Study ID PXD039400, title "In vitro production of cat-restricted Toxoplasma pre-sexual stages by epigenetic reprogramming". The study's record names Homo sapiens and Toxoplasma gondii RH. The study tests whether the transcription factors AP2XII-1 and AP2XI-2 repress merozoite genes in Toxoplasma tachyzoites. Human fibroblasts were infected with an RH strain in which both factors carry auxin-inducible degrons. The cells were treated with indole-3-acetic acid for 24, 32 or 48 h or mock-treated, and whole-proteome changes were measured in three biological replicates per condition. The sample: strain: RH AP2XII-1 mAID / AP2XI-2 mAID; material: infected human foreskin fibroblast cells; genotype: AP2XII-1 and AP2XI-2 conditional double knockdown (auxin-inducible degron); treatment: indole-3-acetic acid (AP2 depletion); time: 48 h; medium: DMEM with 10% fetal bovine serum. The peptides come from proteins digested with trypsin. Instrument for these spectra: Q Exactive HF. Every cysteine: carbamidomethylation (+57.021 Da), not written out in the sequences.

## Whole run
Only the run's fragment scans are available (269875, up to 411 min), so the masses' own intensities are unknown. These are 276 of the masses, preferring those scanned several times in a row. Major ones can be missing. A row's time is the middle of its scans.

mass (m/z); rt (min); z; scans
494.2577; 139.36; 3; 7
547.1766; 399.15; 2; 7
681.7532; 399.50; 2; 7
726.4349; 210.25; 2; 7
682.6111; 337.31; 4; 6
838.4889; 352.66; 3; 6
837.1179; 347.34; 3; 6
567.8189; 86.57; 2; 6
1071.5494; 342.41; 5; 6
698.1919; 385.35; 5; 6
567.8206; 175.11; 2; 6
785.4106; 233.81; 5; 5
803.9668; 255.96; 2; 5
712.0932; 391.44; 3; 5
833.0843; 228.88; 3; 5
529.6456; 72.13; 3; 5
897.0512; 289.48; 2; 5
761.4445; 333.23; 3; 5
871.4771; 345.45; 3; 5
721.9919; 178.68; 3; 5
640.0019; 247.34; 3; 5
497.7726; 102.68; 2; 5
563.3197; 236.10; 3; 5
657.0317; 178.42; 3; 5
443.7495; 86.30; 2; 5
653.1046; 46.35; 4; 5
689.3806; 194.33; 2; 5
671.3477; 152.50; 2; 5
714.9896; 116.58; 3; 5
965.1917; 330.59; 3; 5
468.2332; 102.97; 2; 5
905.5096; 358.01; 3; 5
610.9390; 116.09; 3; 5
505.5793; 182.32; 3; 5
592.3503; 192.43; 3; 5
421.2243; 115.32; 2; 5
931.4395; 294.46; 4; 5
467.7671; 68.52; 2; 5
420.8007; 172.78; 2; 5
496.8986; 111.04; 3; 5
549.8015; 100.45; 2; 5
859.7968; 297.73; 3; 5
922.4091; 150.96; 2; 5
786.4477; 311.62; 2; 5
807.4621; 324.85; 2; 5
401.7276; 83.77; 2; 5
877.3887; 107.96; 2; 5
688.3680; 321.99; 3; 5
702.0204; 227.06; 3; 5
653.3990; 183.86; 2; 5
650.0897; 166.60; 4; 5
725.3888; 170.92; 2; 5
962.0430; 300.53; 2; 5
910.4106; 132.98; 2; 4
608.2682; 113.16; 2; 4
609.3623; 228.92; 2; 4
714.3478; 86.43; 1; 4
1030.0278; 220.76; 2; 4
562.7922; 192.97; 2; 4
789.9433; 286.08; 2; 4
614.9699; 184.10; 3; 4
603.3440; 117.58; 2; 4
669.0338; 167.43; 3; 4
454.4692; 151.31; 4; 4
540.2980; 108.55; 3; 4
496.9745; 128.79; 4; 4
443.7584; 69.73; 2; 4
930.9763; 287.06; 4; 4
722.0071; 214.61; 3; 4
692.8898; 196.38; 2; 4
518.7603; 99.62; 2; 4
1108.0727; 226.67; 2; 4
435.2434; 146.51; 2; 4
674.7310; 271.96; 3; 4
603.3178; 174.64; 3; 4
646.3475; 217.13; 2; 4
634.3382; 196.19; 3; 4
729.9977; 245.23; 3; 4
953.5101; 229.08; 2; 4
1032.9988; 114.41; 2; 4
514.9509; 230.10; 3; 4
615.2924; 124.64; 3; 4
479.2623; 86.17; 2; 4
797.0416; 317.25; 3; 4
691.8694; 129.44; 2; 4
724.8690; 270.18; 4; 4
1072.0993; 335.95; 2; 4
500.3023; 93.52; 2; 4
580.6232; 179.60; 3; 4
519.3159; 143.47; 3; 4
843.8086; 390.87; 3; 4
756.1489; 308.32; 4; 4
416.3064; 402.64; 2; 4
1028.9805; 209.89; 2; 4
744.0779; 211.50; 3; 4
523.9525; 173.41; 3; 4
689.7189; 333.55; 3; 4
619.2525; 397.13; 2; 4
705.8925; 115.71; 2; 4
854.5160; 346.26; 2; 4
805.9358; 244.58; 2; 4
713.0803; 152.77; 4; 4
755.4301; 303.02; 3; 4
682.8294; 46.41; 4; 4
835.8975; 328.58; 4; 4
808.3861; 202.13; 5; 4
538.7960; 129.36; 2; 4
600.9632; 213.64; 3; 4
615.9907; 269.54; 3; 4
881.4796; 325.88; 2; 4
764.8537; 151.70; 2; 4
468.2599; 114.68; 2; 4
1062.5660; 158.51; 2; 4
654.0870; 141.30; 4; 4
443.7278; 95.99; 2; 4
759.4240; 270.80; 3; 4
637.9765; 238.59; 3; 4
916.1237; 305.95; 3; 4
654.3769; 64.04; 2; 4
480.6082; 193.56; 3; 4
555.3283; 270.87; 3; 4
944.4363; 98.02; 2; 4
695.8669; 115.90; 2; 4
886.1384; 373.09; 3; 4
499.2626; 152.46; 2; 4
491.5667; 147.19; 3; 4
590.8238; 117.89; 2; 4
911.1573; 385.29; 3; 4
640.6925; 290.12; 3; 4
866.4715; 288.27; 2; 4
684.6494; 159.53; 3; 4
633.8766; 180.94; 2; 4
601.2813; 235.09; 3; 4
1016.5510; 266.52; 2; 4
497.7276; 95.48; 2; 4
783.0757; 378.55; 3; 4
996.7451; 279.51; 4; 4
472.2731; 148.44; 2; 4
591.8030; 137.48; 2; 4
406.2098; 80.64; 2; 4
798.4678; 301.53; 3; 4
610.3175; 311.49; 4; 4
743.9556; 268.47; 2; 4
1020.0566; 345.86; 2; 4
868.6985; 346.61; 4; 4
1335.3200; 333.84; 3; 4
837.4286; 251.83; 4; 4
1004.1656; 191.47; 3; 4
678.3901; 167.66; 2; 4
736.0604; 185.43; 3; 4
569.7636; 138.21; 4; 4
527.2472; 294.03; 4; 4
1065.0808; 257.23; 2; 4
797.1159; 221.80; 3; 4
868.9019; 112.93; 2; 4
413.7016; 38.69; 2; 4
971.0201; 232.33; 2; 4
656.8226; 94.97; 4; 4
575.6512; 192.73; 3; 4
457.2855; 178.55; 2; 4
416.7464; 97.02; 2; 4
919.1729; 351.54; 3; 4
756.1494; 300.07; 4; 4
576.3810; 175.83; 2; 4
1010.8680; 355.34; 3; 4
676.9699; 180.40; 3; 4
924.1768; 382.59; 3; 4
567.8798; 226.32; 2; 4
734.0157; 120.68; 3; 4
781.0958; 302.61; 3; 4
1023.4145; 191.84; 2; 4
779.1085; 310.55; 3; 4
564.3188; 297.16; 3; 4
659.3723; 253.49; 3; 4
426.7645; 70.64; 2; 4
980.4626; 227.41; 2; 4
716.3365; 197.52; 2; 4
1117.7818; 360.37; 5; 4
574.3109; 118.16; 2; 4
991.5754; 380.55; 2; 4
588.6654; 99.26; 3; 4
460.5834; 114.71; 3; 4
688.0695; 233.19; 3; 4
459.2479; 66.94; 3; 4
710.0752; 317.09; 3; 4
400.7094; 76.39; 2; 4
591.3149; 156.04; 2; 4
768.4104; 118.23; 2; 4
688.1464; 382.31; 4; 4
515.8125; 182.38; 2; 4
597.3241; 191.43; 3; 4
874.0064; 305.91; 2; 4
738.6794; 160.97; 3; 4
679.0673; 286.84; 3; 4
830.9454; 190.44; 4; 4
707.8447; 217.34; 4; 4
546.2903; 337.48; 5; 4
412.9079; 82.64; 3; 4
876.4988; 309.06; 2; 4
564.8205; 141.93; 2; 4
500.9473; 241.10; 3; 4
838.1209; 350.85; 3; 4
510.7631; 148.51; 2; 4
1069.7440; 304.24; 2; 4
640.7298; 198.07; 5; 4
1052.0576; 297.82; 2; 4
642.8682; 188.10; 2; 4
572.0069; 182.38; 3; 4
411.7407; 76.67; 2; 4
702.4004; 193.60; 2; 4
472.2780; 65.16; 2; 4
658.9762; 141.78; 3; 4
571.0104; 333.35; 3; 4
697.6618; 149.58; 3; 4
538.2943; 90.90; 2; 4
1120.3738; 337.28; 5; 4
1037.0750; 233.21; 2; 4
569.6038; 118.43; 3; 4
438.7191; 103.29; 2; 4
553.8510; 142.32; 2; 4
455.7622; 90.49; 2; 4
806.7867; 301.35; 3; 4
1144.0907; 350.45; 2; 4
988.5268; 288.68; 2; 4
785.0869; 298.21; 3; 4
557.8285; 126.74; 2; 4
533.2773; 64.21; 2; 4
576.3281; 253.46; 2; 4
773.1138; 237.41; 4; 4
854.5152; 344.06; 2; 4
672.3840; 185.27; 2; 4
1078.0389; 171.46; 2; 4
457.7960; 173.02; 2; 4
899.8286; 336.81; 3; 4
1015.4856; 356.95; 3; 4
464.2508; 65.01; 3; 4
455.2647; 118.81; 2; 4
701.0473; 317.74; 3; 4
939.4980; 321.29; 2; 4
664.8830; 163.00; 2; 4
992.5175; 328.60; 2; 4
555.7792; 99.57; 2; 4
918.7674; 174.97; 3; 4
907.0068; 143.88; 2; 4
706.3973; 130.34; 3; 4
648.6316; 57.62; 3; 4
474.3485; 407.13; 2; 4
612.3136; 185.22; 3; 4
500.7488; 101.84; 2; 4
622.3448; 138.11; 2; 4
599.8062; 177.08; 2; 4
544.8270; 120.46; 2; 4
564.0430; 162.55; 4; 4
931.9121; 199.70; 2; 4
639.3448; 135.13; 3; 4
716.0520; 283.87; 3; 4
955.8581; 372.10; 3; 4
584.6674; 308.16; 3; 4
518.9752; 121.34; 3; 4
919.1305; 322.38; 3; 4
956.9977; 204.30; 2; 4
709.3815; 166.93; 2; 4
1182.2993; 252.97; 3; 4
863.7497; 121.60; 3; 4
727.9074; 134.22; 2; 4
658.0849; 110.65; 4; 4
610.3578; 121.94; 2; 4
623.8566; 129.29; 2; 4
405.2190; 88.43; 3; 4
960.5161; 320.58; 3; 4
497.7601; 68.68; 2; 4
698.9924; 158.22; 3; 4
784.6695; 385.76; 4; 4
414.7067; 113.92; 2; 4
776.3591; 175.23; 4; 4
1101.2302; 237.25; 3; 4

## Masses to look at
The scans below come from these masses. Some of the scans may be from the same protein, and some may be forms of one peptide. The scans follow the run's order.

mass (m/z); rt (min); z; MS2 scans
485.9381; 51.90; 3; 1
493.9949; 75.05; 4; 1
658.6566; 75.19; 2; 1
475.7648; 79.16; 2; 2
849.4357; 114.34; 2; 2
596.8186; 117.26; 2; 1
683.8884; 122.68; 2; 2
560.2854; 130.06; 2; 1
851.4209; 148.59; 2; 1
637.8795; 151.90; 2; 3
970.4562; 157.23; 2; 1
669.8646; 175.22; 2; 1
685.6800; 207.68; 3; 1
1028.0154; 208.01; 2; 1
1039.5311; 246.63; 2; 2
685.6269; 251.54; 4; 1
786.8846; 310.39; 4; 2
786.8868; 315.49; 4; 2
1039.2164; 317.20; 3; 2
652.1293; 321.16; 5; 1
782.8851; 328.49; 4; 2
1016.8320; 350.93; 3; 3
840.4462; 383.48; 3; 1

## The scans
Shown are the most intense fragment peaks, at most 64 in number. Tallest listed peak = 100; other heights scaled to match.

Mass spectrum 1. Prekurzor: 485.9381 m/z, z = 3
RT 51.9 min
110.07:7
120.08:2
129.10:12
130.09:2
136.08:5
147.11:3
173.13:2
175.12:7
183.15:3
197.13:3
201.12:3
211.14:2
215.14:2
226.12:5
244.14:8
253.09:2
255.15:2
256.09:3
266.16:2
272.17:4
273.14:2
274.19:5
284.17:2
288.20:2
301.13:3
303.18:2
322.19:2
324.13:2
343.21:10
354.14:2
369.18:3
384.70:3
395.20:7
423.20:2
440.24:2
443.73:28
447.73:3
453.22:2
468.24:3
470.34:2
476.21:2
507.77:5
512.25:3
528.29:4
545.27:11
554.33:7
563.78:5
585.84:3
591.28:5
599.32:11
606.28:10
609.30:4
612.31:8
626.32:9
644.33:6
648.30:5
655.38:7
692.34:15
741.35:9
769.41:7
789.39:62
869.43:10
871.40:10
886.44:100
Annotated peaks:
m/z 120.08: Imm-F
m/z 175.12: y1
m/z 211.14: b2-NH3
m/z 255.15: y2-NH3
m/z 272.17: y2
m/z 273.14: y5++
m/z 343.21: y3
m/z 395.20: y7++
m/z 443.73: y8++
m/z 507.77: y9++
m/z 545.27: y5
m/z 692.34: y6
m/z 789.39: y7
m/z 886.44: y8
Match: KVVDKPPFSDAPR
Confidence in the match: almost certain

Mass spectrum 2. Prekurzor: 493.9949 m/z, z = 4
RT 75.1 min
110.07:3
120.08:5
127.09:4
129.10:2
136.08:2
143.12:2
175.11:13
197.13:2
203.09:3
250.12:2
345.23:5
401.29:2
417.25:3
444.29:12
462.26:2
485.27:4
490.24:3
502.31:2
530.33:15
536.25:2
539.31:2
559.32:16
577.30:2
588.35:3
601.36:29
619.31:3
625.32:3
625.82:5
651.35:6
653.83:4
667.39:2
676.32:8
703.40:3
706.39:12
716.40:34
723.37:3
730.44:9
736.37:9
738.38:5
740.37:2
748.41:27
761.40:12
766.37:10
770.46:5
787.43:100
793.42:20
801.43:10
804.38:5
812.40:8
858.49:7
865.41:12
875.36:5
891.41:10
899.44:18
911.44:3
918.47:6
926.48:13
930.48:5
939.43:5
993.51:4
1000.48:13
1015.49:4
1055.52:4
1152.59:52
Annotated peaks:
m/z 110.07: Imm-H
m/z 120.08: Imm-F
m/z 136.08: Imm-Y
m/z 250.12: a2
m/z 345.23: y3
m/z 444.29: y4
m/z 559.32: y5
m/z 706.39: y6
m/z 793.42: y7
m/z 891.41: b15-NH3++
m/z 930.48: y8
Match: NYHRPNNFHSFDVLGR
Confidence in the match: highly likely

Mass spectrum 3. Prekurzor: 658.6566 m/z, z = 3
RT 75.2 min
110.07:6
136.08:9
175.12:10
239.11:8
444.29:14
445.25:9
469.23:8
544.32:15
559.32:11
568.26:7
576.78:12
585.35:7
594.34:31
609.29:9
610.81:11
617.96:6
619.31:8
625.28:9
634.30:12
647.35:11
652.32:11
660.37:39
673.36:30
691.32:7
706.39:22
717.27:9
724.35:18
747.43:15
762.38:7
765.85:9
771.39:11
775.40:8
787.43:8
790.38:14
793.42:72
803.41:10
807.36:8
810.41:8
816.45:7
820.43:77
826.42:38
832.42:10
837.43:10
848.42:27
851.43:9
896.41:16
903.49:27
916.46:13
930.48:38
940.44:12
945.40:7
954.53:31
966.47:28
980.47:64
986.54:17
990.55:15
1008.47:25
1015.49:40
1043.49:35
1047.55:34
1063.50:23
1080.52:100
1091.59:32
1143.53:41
Annotated peaks:
m/z 110.07: Imm-H
m/z 136.08: Imm-Y
m/z 175.12: y1
m/z 444.29: y4
m/z 559.32: y5
m/z 625.28: b10-H2O++
m/z 634.30: b10++
m/z 652.32: prec-H2O+++
m/z 706.39: y6
m/z 771.39: y13-NH3++
m/z 775.40: y7-H2O
m/z 793.42: y7
m/z 848.42: y14++
m/z 896.41: b7
m/z 930.48: y8
m/z 1015.49: a8
m/z 1043.49: b8
Match: NYHRPNNFHSFDVLGR as its M+1 isotope
Confidence in the match: almost certain

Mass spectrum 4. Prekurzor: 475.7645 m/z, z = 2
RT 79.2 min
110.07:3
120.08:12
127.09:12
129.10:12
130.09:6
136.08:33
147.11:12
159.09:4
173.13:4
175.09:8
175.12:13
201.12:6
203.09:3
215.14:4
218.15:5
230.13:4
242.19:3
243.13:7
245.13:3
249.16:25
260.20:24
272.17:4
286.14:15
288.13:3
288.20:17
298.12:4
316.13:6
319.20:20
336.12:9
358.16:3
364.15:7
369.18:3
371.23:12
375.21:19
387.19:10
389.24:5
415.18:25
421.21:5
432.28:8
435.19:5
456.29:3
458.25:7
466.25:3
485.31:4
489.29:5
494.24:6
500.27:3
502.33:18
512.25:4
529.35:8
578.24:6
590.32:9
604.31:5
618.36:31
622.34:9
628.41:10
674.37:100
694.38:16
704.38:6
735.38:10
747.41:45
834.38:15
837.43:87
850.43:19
Annotated peaks:
m/z 129.10: y1-H2O
m/z 130.09: y1-NH3
m/z 136.08: Imm-Y
m/z 147.11: y1
m/z 242.19: y2-H2O
m/z 249.16: a2
m/z 260.20: y2
m/z 286.14: int(GDL)
m/z 336.12: int(YGD)
m/z 358.16: int(DLE)
m/z 371.23: y3-H2O
m/z 389.24: y3
m/z 415.18: int(GDLE)
m/z 502.33: y4
m/z 674.37: y6
m/z 837.43: y7
Match: LYGDLELK
Confidence in the match: almost certain

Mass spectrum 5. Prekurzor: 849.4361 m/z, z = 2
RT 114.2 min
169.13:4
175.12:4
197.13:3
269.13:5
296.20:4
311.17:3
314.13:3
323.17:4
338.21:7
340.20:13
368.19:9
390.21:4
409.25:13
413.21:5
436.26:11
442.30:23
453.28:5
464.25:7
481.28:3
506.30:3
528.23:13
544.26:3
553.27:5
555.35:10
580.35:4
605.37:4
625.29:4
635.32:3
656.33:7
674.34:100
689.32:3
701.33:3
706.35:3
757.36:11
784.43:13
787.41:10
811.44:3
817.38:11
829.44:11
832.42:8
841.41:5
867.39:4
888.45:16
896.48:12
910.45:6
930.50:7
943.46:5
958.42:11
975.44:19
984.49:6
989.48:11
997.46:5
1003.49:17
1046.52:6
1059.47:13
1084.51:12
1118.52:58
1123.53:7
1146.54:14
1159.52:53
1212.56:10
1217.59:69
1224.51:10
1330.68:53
Annotated peaks:
m/z 269.13: b3
m/z 311.17: int(PNV)
m/z 314.13: int(PSE)
m/z 340.20: a4
m/z 368.19: b4
m/z 453.28: a5
m/z 464.25: b5-NH3
m/z 481.28: b5
m/z 528.23: int(PSEVD)
m/z 580.35: b6
m/z 656.33: y6-H2O
m/z 674.34: y6
m/z 787.41: y7
m/z 888.45: y8
m/z 1003.49: y9
m/z 1118.52: y10
m/z 1217.59: y11
m/z 1330.68: y12
Match: GPNVLVDDTLPSEVDK
Confidence in the match: almost certain

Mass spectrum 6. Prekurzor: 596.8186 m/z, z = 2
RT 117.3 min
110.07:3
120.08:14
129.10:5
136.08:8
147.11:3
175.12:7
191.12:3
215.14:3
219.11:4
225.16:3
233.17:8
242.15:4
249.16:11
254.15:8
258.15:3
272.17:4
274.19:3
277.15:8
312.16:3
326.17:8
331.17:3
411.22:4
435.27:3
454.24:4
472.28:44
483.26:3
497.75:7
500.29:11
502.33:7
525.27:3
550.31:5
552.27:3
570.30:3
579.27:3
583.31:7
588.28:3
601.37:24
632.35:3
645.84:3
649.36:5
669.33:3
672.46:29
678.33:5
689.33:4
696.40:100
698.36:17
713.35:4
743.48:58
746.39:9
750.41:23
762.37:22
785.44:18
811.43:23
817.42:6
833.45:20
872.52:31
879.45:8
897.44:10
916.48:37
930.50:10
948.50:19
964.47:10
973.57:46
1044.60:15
Annotated peaks:
m/z 129.10: y1-H2O
m/z 136.08: Imm-Y
m/z 147.11: y1
m/z 249.16: a2
m/z 277.15: b2
m/z 472.28: y4
m/z 583.31: y5-H2O
m/z 785.44: y7
m/z 916.48: y8
Match: IYMLAEPLDK
Confidence in the match: highly likely
Probable second peptide in the scan: FATEAAVTILR [z=2] - y1 175.12, b2 219.11, y4 502.33, y7 743.48, y8 872.52, y9 973.57, y10 1044.60

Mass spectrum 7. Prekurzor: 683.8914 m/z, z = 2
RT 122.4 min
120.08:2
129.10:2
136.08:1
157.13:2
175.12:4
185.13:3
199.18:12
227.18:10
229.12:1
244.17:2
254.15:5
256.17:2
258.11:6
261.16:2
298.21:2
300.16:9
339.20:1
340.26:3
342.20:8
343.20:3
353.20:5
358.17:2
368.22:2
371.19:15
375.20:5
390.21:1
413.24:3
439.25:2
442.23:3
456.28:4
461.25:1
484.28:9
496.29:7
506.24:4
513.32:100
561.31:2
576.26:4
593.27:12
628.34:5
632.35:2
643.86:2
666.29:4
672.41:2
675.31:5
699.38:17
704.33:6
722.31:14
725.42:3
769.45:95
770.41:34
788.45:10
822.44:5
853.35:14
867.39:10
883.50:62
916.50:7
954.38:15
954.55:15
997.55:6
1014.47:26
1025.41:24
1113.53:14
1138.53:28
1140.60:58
Annotated peaks:
m/z 157.13: int(AI-CO)
m/z 175.12: y1
m/z 185.13: int(AI)
m/z 199.18: a2
m/z 227.18: b2
m/z 229.12: int(LD)
m/z 258.11: int(DAA)
m/z 300.16: int(LDA)
m/z 339.20: int(PLQ)
m/z 342.20: b3
m/z 371.19: int(LDAA)
m/z 413.24: b4
m/z 456.28: a5
m/z 484.28: b5
m/z 496.29: y4-NH3
m/z 513.32: y4
m/z 628.34: y5
m/z 699.38: y6
m/z 770.41: y7
m/z 883.50: y8
m/z 954.55: y9
m/z 1140.60: y11
Match: ILDAAIAADPLQR
Confidence in the match: almost certain
Probable second peptide in the scan: LLLATMESMNGGK [z=2] - y3 261.16, b3 340.26, y4 375.20, y6 593.27, y7 722.31, y8 853.35, y11 1138.53

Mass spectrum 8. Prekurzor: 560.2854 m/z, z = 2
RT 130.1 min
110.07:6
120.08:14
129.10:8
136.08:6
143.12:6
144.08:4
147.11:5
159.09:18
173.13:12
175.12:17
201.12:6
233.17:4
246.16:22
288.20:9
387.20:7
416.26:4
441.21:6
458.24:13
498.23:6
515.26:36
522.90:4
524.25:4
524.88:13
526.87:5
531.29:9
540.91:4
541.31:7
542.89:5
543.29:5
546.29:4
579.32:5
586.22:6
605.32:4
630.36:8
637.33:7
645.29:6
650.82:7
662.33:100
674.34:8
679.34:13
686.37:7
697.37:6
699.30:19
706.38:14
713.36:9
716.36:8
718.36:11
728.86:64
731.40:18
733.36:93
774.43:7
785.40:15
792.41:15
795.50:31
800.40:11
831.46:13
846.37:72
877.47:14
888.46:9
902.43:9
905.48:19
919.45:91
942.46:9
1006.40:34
Annotated peaks:
m/z 120.08: Imm-F
m/z 159.09: Imm-W
m/z 173.13: a2
m/z 175.12: y1
m/z 201.12: b2
m/z 246.16: y2
m/z 387.20: b3
m/z 441.21: y4-NH3
m/z 458.24: b4
m/z 498.23: y5-NH3
m/z 515.26: y5
m/z 605.32: b5
m/z 662.33: b6
m/z 733.36: y7
m/z 919.45: y8
Match: SIWAFGPDAR
Confidence in the match: almost certain

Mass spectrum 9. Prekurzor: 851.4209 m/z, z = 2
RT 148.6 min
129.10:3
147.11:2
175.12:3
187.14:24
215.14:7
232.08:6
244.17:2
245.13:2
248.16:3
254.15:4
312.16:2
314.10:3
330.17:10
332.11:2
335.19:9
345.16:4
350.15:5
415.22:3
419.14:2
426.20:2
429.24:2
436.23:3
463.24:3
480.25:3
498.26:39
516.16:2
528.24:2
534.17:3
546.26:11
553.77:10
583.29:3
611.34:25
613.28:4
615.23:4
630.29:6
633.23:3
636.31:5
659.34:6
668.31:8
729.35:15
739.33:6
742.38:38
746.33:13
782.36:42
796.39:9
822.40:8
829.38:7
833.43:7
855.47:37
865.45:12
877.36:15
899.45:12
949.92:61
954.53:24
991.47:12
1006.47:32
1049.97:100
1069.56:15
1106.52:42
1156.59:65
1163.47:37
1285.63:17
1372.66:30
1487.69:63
Annotated peaks:
m/z 129.10: y1-H2O
m/z 147.11: y1
m/z 187.14: a2
m/z 215.14: b2
m/z 245.13: int(LM)
m/z 248.16: y2
m/z 312.16: b3-H2O
m/z 314.10: int(DSE-H2O)
m/z 330.17: b3
m/z 332.11: int(DSE)
m/z 335.19: y3
m/z 415.22: int(SDVL)
m/z 419.14: int(DSES)
m/z 480.25: y4-H2O
m/z 498.26: y4
m/z 528.24: b5-H2O
m/z 611.34: y5
m/z 742.38: y6
m/z 855.47: y7
m/z 954.53: y8
m/z 1069.56: y9
m/z 1156.59: y10
m/z 1285.63: y11
m/z 1372.66: y12
m/z 1487.69: y13
Match: TLDSESDVLMIYSTK
Confidence in the match: almost certain

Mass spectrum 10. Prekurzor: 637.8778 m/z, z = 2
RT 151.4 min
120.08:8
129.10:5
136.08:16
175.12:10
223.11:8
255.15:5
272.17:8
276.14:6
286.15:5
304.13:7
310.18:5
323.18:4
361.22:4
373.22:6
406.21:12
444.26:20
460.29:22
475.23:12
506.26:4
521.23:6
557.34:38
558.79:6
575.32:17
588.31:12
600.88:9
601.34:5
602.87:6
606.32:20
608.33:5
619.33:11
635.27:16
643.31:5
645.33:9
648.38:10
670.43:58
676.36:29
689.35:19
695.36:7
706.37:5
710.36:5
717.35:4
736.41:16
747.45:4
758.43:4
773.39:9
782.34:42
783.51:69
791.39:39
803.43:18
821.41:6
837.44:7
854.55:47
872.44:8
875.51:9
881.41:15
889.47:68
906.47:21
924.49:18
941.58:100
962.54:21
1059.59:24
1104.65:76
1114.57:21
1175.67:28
Annotated peaks:
m/z 136.08: Imm-Y
m/z 175.12: y1
m/z 255.15: y2-NH3
m/z 272.17: y2
m/z 373.22: y3
m/z 444.26: y4
m/z 557.34: y5
m/z 670.43: y6
m/z 783.51: y7
m/z 854.55: y8
m/z 941.58: y9
m/z 1104.65: y10
m/z 1175.67: y11
Match: VAYSALLLATPR
Confidence in the match: almost certain

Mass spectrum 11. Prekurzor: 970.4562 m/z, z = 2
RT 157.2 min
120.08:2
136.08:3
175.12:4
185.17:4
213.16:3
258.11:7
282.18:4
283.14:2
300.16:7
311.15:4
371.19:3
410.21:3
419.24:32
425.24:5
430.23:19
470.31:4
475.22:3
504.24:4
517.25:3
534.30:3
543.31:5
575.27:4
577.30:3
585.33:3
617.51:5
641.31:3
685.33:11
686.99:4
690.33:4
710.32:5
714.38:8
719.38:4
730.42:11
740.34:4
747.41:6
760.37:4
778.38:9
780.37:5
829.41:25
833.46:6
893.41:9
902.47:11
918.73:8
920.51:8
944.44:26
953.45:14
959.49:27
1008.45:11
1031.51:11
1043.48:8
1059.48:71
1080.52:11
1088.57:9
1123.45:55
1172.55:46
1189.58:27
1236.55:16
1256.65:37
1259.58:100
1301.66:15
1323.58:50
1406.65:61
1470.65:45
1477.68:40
Annotated peaks:
m/z 120.08: Imm-F
m/z 175.12: y1
m/z 185.17: a2
m/z 213.16: b2
m/z 258.11: int(GEA)
m/z 371.19: int(LGEA)
m/z 470.31: y4-CH4SO
m/z 534.30: y4
m/z 585.33: y5-CH4SO
m/z 714.38: y6-CH4SO
m/z 760.37: y6-H2O
m/z 778.38: y6
m/z 829.41: y7-CH4SO
m/z 893.41: y7
m/z 944.44: y8-CH4SO
m/z 1008.45: y8
m/z 1123.45: y9
m/z 1172.55: y10-CH4SO
m/z 1236.55: y10
m/z 1259.58: y11-CH4SO
m/z 1323.58: y11
m/z 1406.65: y12-CH4SO
m/z 1470.65: y12
m/z 1477.68: y13-CH4SO
Match: VLGEAFSLDDDEDM(ox)VIR
Confidence in the match: almost certain

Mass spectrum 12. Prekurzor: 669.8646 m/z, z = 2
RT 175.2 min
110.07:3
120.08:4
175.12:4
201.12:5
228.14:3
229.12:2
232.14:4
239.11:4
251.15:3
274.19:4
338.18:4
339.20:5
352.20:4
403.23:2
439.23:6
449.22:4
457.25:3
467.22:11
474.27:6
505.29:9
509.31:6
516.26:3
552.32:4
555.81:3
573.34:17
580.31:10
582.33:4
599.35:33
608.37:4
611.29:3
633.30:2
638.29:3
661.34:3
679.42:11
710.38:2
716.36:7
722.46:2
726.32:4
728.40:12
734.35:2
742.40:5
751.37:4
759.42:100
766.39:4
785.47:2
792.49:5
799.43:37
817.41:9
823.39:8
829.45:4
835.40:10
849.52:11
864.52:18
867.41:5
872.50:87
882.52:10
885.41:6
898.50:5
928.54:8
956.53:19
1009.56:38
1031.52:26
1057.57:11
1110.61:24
Annotated peaks:
m/z 110.07: Imm-H
m/z 175.12: y1
m/z 201.12: a2
m/z 229.12: b2
m/z 232.14: y2
m/z 239.11: int(TH)
m/z 251.15: int(HL)
m/z 352.20: int(ITH)
m/z 439.23: a4
m/z 449.22: b4-H2O
m/z 457.25: y4-NH3
m/z 467.22: b4
m/z 474.27: y4
m/z 505.29: y8++
m/z 552.32: a5
m/z 555.81: y9++
m/z 573.34: y5
m/z 580.31: b5
m/z 661.34: prec-NH3++
m/z 759.42: y6
m/z 766.39: b6
m/z 872.50: y7
m/z 1009.56: y8
m/z 1110.61: y9
Match: DITHLWVLEGR
Confidence in the match: almost certain
Probable second peptide in the scan: LGFEDVIAEPVTTHSFDK [z=3] - y5 633.30, y6 734.35, y7 835.40, y9 1031.52

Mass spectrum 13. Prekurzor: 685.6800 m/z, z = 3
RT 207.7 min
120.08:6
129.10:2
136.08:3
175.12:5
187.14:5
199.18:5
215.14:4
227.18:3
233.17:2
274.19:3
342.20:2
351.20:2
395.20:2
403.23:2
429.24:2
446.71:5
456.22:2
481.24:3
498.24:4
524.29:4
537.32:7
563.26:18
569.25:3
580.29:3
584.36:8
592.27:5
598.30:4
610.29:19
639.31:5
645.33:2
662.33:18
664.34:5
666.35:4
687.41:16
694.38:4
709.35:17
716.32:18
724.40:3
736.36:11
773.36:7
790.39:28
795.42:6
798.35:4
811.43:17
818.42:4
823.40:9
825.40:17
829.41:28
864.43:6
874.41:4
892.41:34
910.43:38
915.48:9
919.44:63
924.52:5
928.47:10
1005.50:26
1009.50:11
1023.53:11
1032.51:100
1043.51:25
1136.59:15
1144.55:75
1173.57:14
Annotated peaks:
m/z 175.12: y1
m/z 187.14: int(TL-CO)
m/z 199.18: int(IL-CO)
m/z 215.14: int(TL)
m/z 227.18: int(IL)
m/z 274.19: y2
m/z 403.23: y3
m/z 446.71: b8-H2O++
m/z 481.24: b4
m/z 563.26: y4
m/z 592.27: b5-H2O
m/z 610.29: b5
m/z 662.33: y5
m/z 709.35: b6
m/z 773.36: y6-NH3
m/z 790.39: y6
m/z 823.40: b7
m/z 892.41: b8-H2O
m/z 910.43: b8
m/z 919.44: y7
m/z 1005.50: b9-H2O
m/z 1023.53: b9
m/z 1032.51: y8
m/z 1136.59: b10
Match: HTLEEVNSILEQVCEVR
Confidence in the match: almost certain

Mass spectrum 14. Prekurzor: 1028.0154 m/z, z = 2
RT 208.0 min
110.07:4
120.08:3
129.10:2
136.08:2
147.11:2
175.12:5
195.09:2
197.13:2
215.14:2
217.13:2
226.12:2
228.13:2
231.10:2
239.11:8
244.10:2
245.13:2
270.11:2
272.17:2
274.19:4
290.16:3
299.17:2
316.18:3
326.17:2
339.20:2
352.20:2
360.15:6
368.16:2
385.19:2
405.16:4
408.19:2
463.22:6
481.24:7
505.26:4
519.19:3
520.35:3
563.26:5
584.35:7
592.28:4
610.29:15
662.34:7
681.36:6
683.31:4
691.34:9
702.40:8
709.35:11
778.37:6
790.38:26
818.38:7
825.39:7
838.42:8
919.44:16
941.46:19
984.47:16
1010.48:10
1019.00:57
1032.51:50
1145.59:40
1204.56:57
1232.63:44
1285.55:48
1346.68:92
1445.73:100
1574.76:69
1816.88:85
Same neutral mass as scan 13, at another charge and at about the same time. Recurring here: that scan's b6, y1, y2, y4, y5, y6, y7 and y8.
Annotated peaks:
m/z 110.07: Imm-H
m/z 175.12: y1
m/z 197.13: int(TL-H2O)
m/z 215.14: int(TL)
m/z 228.13: int(QV)
m/z 239.11: b2
m/z 274.19: y2
m/z 352.20: b3
m/z 463.22: b4-H2O
m/z 481.24: b4
m/z 563.26: y4
m/z 592.28: b5-H2O
m/z 610.29: b5
m/z 662.34: y5
m/z 691.34: b6-H2O
m/z 709.35: b6
m/z 790.38: y6
m/z 818.38: b14-NH3++
m/z 919.44: y7
m/z 1019.00: prec-H2O++
m/z 1032.51: y8
m/z 1145.59: y9
m/z 1232.63: y10
m/z 1346.68: y11
m/z 1445.73: y12
m/z 1574.76: y13
m/z 1816.88: y15
Match: HTLEEVNSILEQVCEVR
Confidence in the match: almost certain

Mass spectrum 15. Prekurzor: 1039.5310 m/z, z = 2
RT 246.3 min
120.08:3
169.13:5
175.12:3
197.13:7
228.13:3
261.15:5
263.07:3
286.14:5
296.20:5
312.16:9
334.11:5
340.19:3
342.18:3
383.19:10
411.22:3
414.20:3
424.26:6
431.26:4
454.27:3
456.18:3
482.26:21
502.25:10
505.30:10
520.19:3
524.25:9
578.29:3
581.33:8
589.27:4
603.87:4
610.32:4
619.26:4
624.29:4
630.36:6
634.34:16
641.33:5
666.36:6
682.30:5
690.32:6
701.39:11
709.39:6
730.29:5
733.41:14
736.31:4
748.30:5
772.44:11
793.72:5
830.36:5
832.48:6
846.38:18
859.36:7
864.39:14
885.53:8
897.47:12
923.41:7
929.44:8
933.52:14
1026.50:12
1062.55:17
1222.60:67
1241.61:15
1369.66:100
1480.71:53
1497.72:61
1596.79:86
Annotated peaks:
m/z 120.08: Imm-F
m/z 169.13: int(PV-CO)
m/z 197.13: int(PV)
m/z 228.13: int(VQ)
m/z 286.14: b3
m/z 296.20: int(PVV)
m/z 312.16: int(DPV)
m/z 383.19: b4
m/z 411.22: int(DPVV)
m/z 424.26: int(PVVQ)
m/z 482.26: b5
m/z 505.30: y5
m/z 581.33: b6
m/z 634.34: y6
m/z 709.39: b7
m/z 733.41: y7
m/z 832.48: y8
m/z 933.52: y9
m/z 1222.60: y11
m/z 1369.66: y12
m/z 1480.71: y13-NH3
m/z 1497.72: y13
m/z 1596.79: y14
Match: VADPVVQFCETVVESSALK
Confidence in the match: almost certain

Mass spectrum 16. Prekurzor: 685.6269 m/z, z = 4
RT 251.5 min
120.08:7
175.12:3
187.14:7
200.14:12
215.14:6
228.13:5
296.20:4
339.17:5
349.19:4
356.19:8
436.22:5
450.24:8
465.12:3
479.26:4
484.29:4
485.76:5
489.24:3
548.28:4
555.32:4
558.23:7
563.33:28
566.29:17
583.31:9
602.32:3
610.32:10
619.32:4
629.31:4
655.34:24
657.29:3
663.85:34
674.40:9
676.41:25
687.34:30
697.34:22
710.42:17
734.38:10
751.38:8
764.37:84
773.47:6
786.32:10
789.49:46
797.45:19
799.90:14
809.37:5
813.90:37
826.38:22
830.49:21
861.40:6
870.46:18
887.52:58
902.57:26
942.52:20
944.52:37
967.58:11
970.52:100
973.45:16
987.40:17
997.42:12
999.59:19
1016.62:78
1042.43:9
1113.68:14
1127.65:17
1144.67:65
Annotated peaks:
m/z 215.14: y4-NH3++
m/z 228.13: int(IGG)
m/z 436.22: b7++
m/z 484.29: int(RVEV)
m/z 485.76: b8++
m/z 548.28: b4
m/z 558.23: int(PAGNW(diox))
m/z 655.34: b12++
m/z 657.29: int(PAGNW(diox)V)
m/z 674.40: y6
m/z 734.38: b6
m/z 764.37: b13++
m/z 773.47: y7
m/z 813.90: b14++
m/z 830.49: y8
m/z 870.46: b15++
m/z 887.52: y9
m/z 942.52: a8
m/z 970.52: b8
m/z 1113.68: y11
Match: YRVEVSHVPAGNW(diox)VLIGGVDLSVLK
Confidence in the match: highly likely

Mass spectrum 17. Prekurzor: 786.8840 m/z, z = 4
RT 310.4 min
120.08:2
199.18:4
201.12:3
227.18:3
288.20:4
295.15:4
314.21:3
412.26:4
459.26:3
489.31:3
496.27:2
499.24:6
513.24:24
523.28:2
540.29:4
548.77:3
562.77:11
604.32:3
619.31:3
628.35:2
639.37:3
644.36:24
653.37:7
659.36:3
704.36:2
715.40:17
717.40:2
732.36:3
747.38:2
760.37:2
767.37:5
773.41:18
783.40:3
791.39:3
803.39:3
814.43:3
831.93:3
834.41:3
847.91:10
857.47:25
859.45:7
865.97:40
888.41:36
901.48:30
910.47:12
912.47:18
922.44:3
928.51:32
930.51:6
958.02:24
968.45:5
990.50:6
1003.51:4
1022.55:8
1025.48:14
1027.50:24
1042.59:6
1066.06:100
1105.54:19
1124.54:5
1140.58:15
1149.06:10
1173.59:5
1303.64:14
Annotated peaks:
m/z 288.20: y2
m/z 513.24: b9++
m/z 540.29: y4
m/z 562.77: b10++
m/z 619.31: b11++
m/z 653.37: y5
m/z 704.36: b13++
m/z 783.40: b15++
m/z 847.91: b16++
m/z 888.41: b8
m/z 912.47: y7
m/z 1025.48: b9
m/z 1027.50: y8
m/z 1124.54: b10
m/z 1140.58: y9
m/z 1303.64: y10
Match: TRVEESGEHVILGTGEM(ox)YLDCVLHDLR
Confidence in the match: almost certain

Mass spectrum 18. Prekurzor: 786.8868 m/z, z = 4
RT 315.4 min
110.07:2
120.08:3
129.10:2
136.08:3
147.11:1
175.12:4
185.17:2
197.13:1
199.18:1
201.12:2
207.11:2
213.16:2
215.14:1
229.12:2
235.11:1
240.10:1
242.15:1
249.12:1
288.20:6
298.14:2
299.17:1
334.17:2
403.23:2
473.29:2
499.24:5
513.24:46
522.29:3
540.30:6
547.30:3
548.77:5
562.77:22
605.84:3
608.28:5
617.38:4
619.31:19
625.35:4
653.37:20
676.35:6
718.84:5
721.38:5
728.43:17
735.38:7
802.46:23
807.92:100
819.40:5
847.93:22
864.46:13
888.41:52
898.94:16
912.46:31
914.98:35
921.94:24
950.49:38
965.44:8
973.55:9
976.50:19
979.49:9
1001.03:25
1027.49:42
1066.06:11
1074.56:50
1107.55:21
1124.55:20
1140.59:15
Same precursor as scan 17, but 5 min later. Recurring here: that scan's b11++, b16++, y2, y4, y5, y7, y8 and y9.
Annotated peaks:
m/z 110.07: Imm-H
m/z 136.08: Imm-Y
m/z 175.12: y1
m/z 288.20: y2
m/z 403.23: y3
m/z 513.24: b9++
m/z 540.30: y4
m/z 562.77: b10++
m/z 619.31: b11++
m/z 653.37: y5
m/z 847.93: b16++
m/z 888.41: b8
m/z 912.46: y7
m/z 1027.49: y8
m/z 1124.55: b10
m/z 1140.59: y9
Match: TRVEESGEHVILGTGEM(ox)YLDCVLHDLR
Confidence in the match: almost certain

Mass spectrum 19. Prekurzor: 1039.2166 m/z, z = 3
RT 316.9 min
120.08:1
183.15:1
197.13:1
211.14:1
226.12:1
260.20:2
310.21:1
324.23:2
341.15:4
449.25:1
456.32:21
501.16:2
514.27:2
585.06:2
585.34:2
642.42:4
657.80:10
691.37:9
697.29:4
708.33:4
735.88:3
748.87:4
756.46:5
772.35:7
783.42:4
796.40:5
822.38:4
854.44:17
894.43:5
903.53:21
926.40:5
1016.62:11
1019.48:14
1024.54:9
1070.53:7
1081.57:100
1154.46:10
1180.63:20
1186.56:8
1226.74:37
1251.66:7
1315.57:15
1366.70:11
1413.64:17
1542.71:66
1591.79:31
Annotated peaks:
m/z 120.08: Imm-F
m/z 260.20: y2
m/z 310.21: int(PVI)
m/z 324.23: int(PLL)
m/z 456.32: y4
m/z 642.42: y6
m/z 657.80: b12++
m/z 756.46: y7
m/z 903.53: y8
m/z 1016.62: y9
m/z 1226.74: y11
m/z 1413.64: b13
m/z 1542.71: b14
Match: TSTITNVDHSEEVEIFSPLLFNSVPVIK
Confidence in the match: highly likely

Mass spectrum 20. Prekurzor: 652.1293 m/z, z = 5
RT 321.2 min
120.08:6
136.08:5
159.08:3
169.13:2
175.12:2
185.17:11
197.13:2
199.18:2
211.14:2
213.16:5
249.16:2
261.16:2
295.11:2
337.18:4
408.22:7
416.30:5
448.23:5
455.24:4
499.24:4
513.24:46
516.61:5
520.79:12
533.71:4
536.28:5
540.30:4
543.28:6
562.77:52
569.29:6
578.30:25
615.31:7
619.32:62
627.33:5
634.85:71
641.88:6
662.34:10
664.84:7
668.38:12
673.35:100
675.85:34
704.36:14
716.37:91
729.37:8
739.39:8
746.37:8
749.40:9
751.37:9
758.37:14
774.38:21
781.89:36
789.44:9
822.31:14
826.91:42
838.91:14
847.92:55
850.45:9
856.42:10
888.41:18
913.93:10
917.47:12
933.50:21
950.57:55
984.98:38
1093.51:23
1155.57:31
Compared with scan 18, the neutral mass is about 112.09 Da heavier. The peaks in common include scan 18's b8, b9++, b10++, b11++ and b16++.
Annotated peaks:
m/z 136.08: Imm-Y
m/z 185.17: int(VI-CO)
m/z 213.16: int(VI)
m/z 261.16: y6+++
m/z 295.11: int(MY)
m/z 416.30: y3
m/z 513.24: b9++
m/z 520.79: y8++
m/z 562.77: b10++
m/z 569.29: y9-H2O++
m/z 578.30: y9++
m/z 615.31: b5
m/z 619.32: b11++
m/z 634.85: y10++
m/z 668.38: y5
m/z 675.85: b12++
m/z 704.36: b13++
m/z 716.37: y11++
m/z 746.37: b14-NH3++
m/z 774.38: b15-H2O++
m/z 781.89: y12++
m/z 838.91: b16-H2O++
m/z 847.92: b16++
m/z 888.41: b8
m/z 1155.57: y9
Match: TRVEESGEHVILGTGEMYLDCVLHDLRK
Confidence in the match: almost certain

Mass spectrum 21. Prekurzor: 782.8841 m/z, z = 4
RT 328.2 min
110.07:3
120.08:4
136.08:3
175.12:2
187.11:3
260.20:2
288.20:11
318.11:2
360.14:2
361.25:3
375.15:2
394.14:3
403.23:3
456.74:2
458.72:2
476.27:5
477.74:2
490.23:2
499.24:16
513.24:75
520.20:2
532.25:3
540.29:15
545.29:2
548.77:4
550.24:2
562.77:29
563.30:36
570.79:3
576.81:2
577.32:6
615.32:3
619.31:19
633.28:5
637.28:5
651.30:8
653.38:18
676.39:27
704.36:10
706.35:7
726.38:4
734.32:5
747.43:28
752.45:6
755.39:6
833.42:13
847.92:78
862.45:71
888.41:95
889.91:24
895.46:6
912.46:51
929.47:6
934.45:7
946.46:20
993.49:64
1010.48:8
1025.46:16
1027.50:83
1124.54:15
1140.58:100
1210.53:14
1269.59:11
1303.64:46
Compared with scan 17, the neutral mass is about 16.00 Da lighter. The peaks in common include scan 17's b16++, y2, y4, y5, y7, y8, y9 and y10.
Annotated peaks:
m/z 110.07: Imm-H
m/z 136.08: Imm-Y
m/z 175.12: y1
m/z 288.20: y2
m/z 318.11: int(GEM)
m/z 403.23: y3
m/z 456.74: y7++
m/z 513.24: b9++
m/z 540.29: y4
m/z 562.77: b10++
m/z 570.79: y9++
m/z 615.32: b5
m/z 619.31: b11++
m/z 653.38: y5
m/z 704.36: b13++
m/z 752.45: y6
m/z 847.92: b16++
m/z 888.41: b8
m/z 889.91: y15++
m/z 895.46: y7-NH3
m/z 912.46: y7
m/z 946.46: y16++
m/z 1010.48: y8-NH3
m/z 1025.46: b9
m/z 1027.50: y8
m/z 1124.54: b10
m/z 1140.58: y9
m/z 1303.64: y10
Match: TRVEESGEHVILGTGEMYLDCVLHDLR
Confidence in the match: almost certain

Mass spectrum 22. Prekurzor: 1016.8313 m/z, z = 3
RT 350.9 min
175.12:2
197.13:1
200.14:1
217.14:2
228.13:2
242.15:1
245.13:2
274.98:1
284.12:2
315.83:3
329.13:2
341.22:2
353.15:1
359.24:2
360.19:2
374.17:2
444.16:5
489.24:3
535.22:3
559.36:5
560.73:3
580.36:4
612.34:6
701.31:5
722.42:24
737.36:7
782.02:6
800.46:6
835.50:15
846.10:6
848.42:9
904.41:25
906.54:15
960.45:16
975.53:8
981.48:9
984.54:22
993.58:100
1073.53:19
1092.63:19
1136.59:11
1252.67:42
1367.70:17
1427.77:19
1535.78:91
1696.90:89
Annotated peaks:
m/z 175.12: y1
m/z 197.13: int(PV)
m/z 217.14: a2
m/z 242.15: int(IQ)
m/z 245.13: b2
m/z 284.12: int(PAD)
m/z 329.13: int(CPA)
m/z 359.24: y3
m/z 360.19: int(PVY)
m/z 374.17: b3
m/z 444.16: int(CPAD)
m/z 489.24: int(EPVY)
m/z 559.36: y5
m/z 722.42: y6
m/z 737.36: int(PVYFTE)
m/z 835.50: y7
m/z 848.42: y15++
m/z 906.54: y8
m/z 981.48: b8
m/z 993.58: y9
m/z 1092.63: y10
m/z 1252.67: y11
m/z 1367.70: y12
m/z 1535.78: y14
Match: LMEPVYFTEIQCPADCVSAIYTVLAR as its M+2 isotope
Confidence in the match: highly likely
Other candidates: LMEPVYFTEIQ(deam)CPADCVSAIYTVLAR as its M+1 isotope [less likely]
Either deamidation, or the instrument picked a heavier isotope.

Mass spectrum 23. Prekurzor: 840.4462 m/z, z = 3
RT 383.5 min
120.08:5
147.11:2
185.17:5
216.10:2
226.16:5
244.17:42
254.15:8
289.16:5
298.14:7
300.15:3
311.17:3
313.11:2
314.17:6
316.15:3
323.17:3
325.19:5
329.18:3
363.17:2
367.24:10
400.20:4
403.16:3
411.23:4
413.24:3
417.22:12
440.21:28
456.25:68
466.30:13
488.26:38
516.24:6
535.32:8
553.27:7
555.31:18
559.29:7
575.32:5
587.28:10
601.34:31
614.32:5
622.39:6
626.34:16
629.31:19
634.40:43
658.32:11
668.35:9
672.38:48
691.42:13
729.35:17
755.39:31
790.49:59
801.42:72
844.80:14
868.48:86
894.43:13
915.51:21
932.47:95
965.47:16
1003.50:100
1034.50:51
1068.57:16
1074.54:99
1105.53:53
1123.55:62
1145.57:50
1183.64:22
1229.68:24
Annotated peaks:
m/z 120.08: Imm-F
m/z 147.11: y1
m/z 185.17: a2
m/z 226.16: y2-H2O
m/z 244.17: y2
m/z 298.14: int(VDT-H2O)
m/z 311.17: int(LSQ-H2O)
m/z 314.17: int(IEA)
m/z 316.15: int(VDT)
m/z 329.18: int(LSQ)
m/z 363.17: int(SQF)
m/z 411.23: b4-NH3
m/z 413.24: int(VIEA)
m/z 456.25: y4
m/z 555.31: y5
m/z 575.32: b5
m/z 626.34: y6
m/z 755.39: y7
m/z 868.48: y8
m/z 894.43: b8
m/z 965.47: b9
m/z 1034.50: b10-H2O
m/z 1105.53: b11-H2O
m/z 1123.55: b11
m/z 1183.64: y11
Match: VLSQFFGDASALVDTVIEAVPDPK as its M+1 isotope
Confidence in the match: almost certain

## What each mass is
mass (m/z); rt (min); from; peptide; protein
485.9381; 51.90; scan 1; KVVDKPPFSDAPR; U5 small nuclear ribonucleoprotein, putative (A0A0F7UWW2)
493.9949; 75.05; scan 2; NYHRPNNFHSFDVLGR; U5 small nuclear ribonucleoprotein, putative (A0A0F7UWW2)
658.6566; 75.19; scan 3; NYHRPNNFHSFDVLGR as its M+1 isotope; U5 small nuclear ribonucleoprotein, putative (A0A0F7UWW2)
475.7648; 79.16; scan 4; LYGDLELK; U5 small nuclear ribonucleoprotein, putative (A0A0F7UWW2)
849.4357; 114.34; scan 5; GPNVLVDDTLPSEVDK; U5 small nuclear ribonucleoprotein, putative (A0A0F7UWW2)
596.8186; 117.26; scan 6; IYMLAEPLDK; U5 small nuclear ribonucleoprotein, putative (A0A0F7UWW2)
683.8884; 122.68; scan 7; ILDAAIAADPLQR; U5 small nuclear ribonucleoprotein, putative (A0A0F7UWW2)
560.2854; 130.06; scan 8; SIWAFGPDAR; U5 small nuclear ribonucleoprotein, putative (A0A0F7UWW2)
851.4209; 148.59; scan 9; TLDSESDVLMIYSTK; U5 small nuclear ribonucleoprotein, putative (A0A0F7UWW2)
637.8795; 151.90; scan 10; VAYSALLLATPR; U5 small nuclear ribonucleoprotein, putative (A0A0F7UWW2)
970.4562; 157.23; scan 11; VLGEAFSLDDDEDM(ox)VIR; U5 small nuclear ribonucleoprotein, putative (A0A0F7UWW2)
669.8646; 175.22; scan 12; DITHLWVLEGR; U5 small nuclear ribonucleoprotein, putative (A0A0F7UWW2)
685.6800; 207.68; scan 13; HTLEEVNSILEQVCEVR; U5 small nuclear ribonucleoprotein, putative (A0A0F7UWW2)
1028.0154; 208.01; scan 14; HTLEEVNSILEQVCEVR; U5 small nuclear ribonucleoprotein, putative (A0A0F7UWW2)
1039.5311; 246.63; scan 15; VADPVVQFCETVVESSALK; U5 small nuclear ribonucleoprotein, putative (A0A0F7UWW2)
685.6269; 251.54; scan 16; YRVEVSHVPAGNW(diox)VLIGGVDLSVLK; U5 small nuclear ribonucleoprotein, putative (A0A0F7UWW2)
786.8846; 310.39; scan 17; TRVEESGEHVILGTGEM(ox)YLDCVLHDLR; U5 small nuclear ribonucleoprotein, putative (A0A0F7UWW2)
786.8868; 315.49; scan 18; TRVEESGEHVILGTGEM(ox)YLDCVLHDLR; U5 small nuclear ribonucleoprotein, putative (A0A0F7UWW2)
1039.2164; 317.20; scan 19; TSTITNVDHSEEVEIFSPLLFNSVPVIK; U5 small nuclear ribonucleoprotein, putative (A0A0F7UWW2)
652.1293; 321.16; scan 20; TRVEESGEHVILGTGEMYLDCVLHDLRK; U5 small nuclear ribonucleoprotein, putative (A0A0F7UWW2)
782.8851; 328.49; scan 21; TRVEESGEHVILGTGEMYLDCVLHDLR; U5 small nuclear ribonucleoprotein, putative (A0A0F7UWW2)
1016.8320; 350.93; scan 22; LMEPVYFTEIQCPADCVSAIYTVLAR as its M+2 isotope; U5 small nuclear ribonucleoprotein, putative (A0A0F7UWW2)
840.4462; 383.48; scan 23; VLSQFFGDASALVDTVIEAVPDPK as its M+1 isotope; U5 small nuclear ribonucleoprotein, putative (A0A0F7UWW2)

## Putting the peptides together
- Scans 1, 2, 3, 4, 5, 6, 7, 8, 9, 10, 11, 12, 13, 14, 15, 16, 17, 18, 19, 20, 21, 22 and 23: 19 peptides of U5 small nuclear ribonucleoprotein, putative (BN1205_033450, A0A0F7UWW2, Toxoplasma gondii). These scans cover residues 291-307, 392-404, 456-479, 504-534, 548-628, 658-712, 724-733, 770-795, 830-842 and 854-891 of its 1008 residues.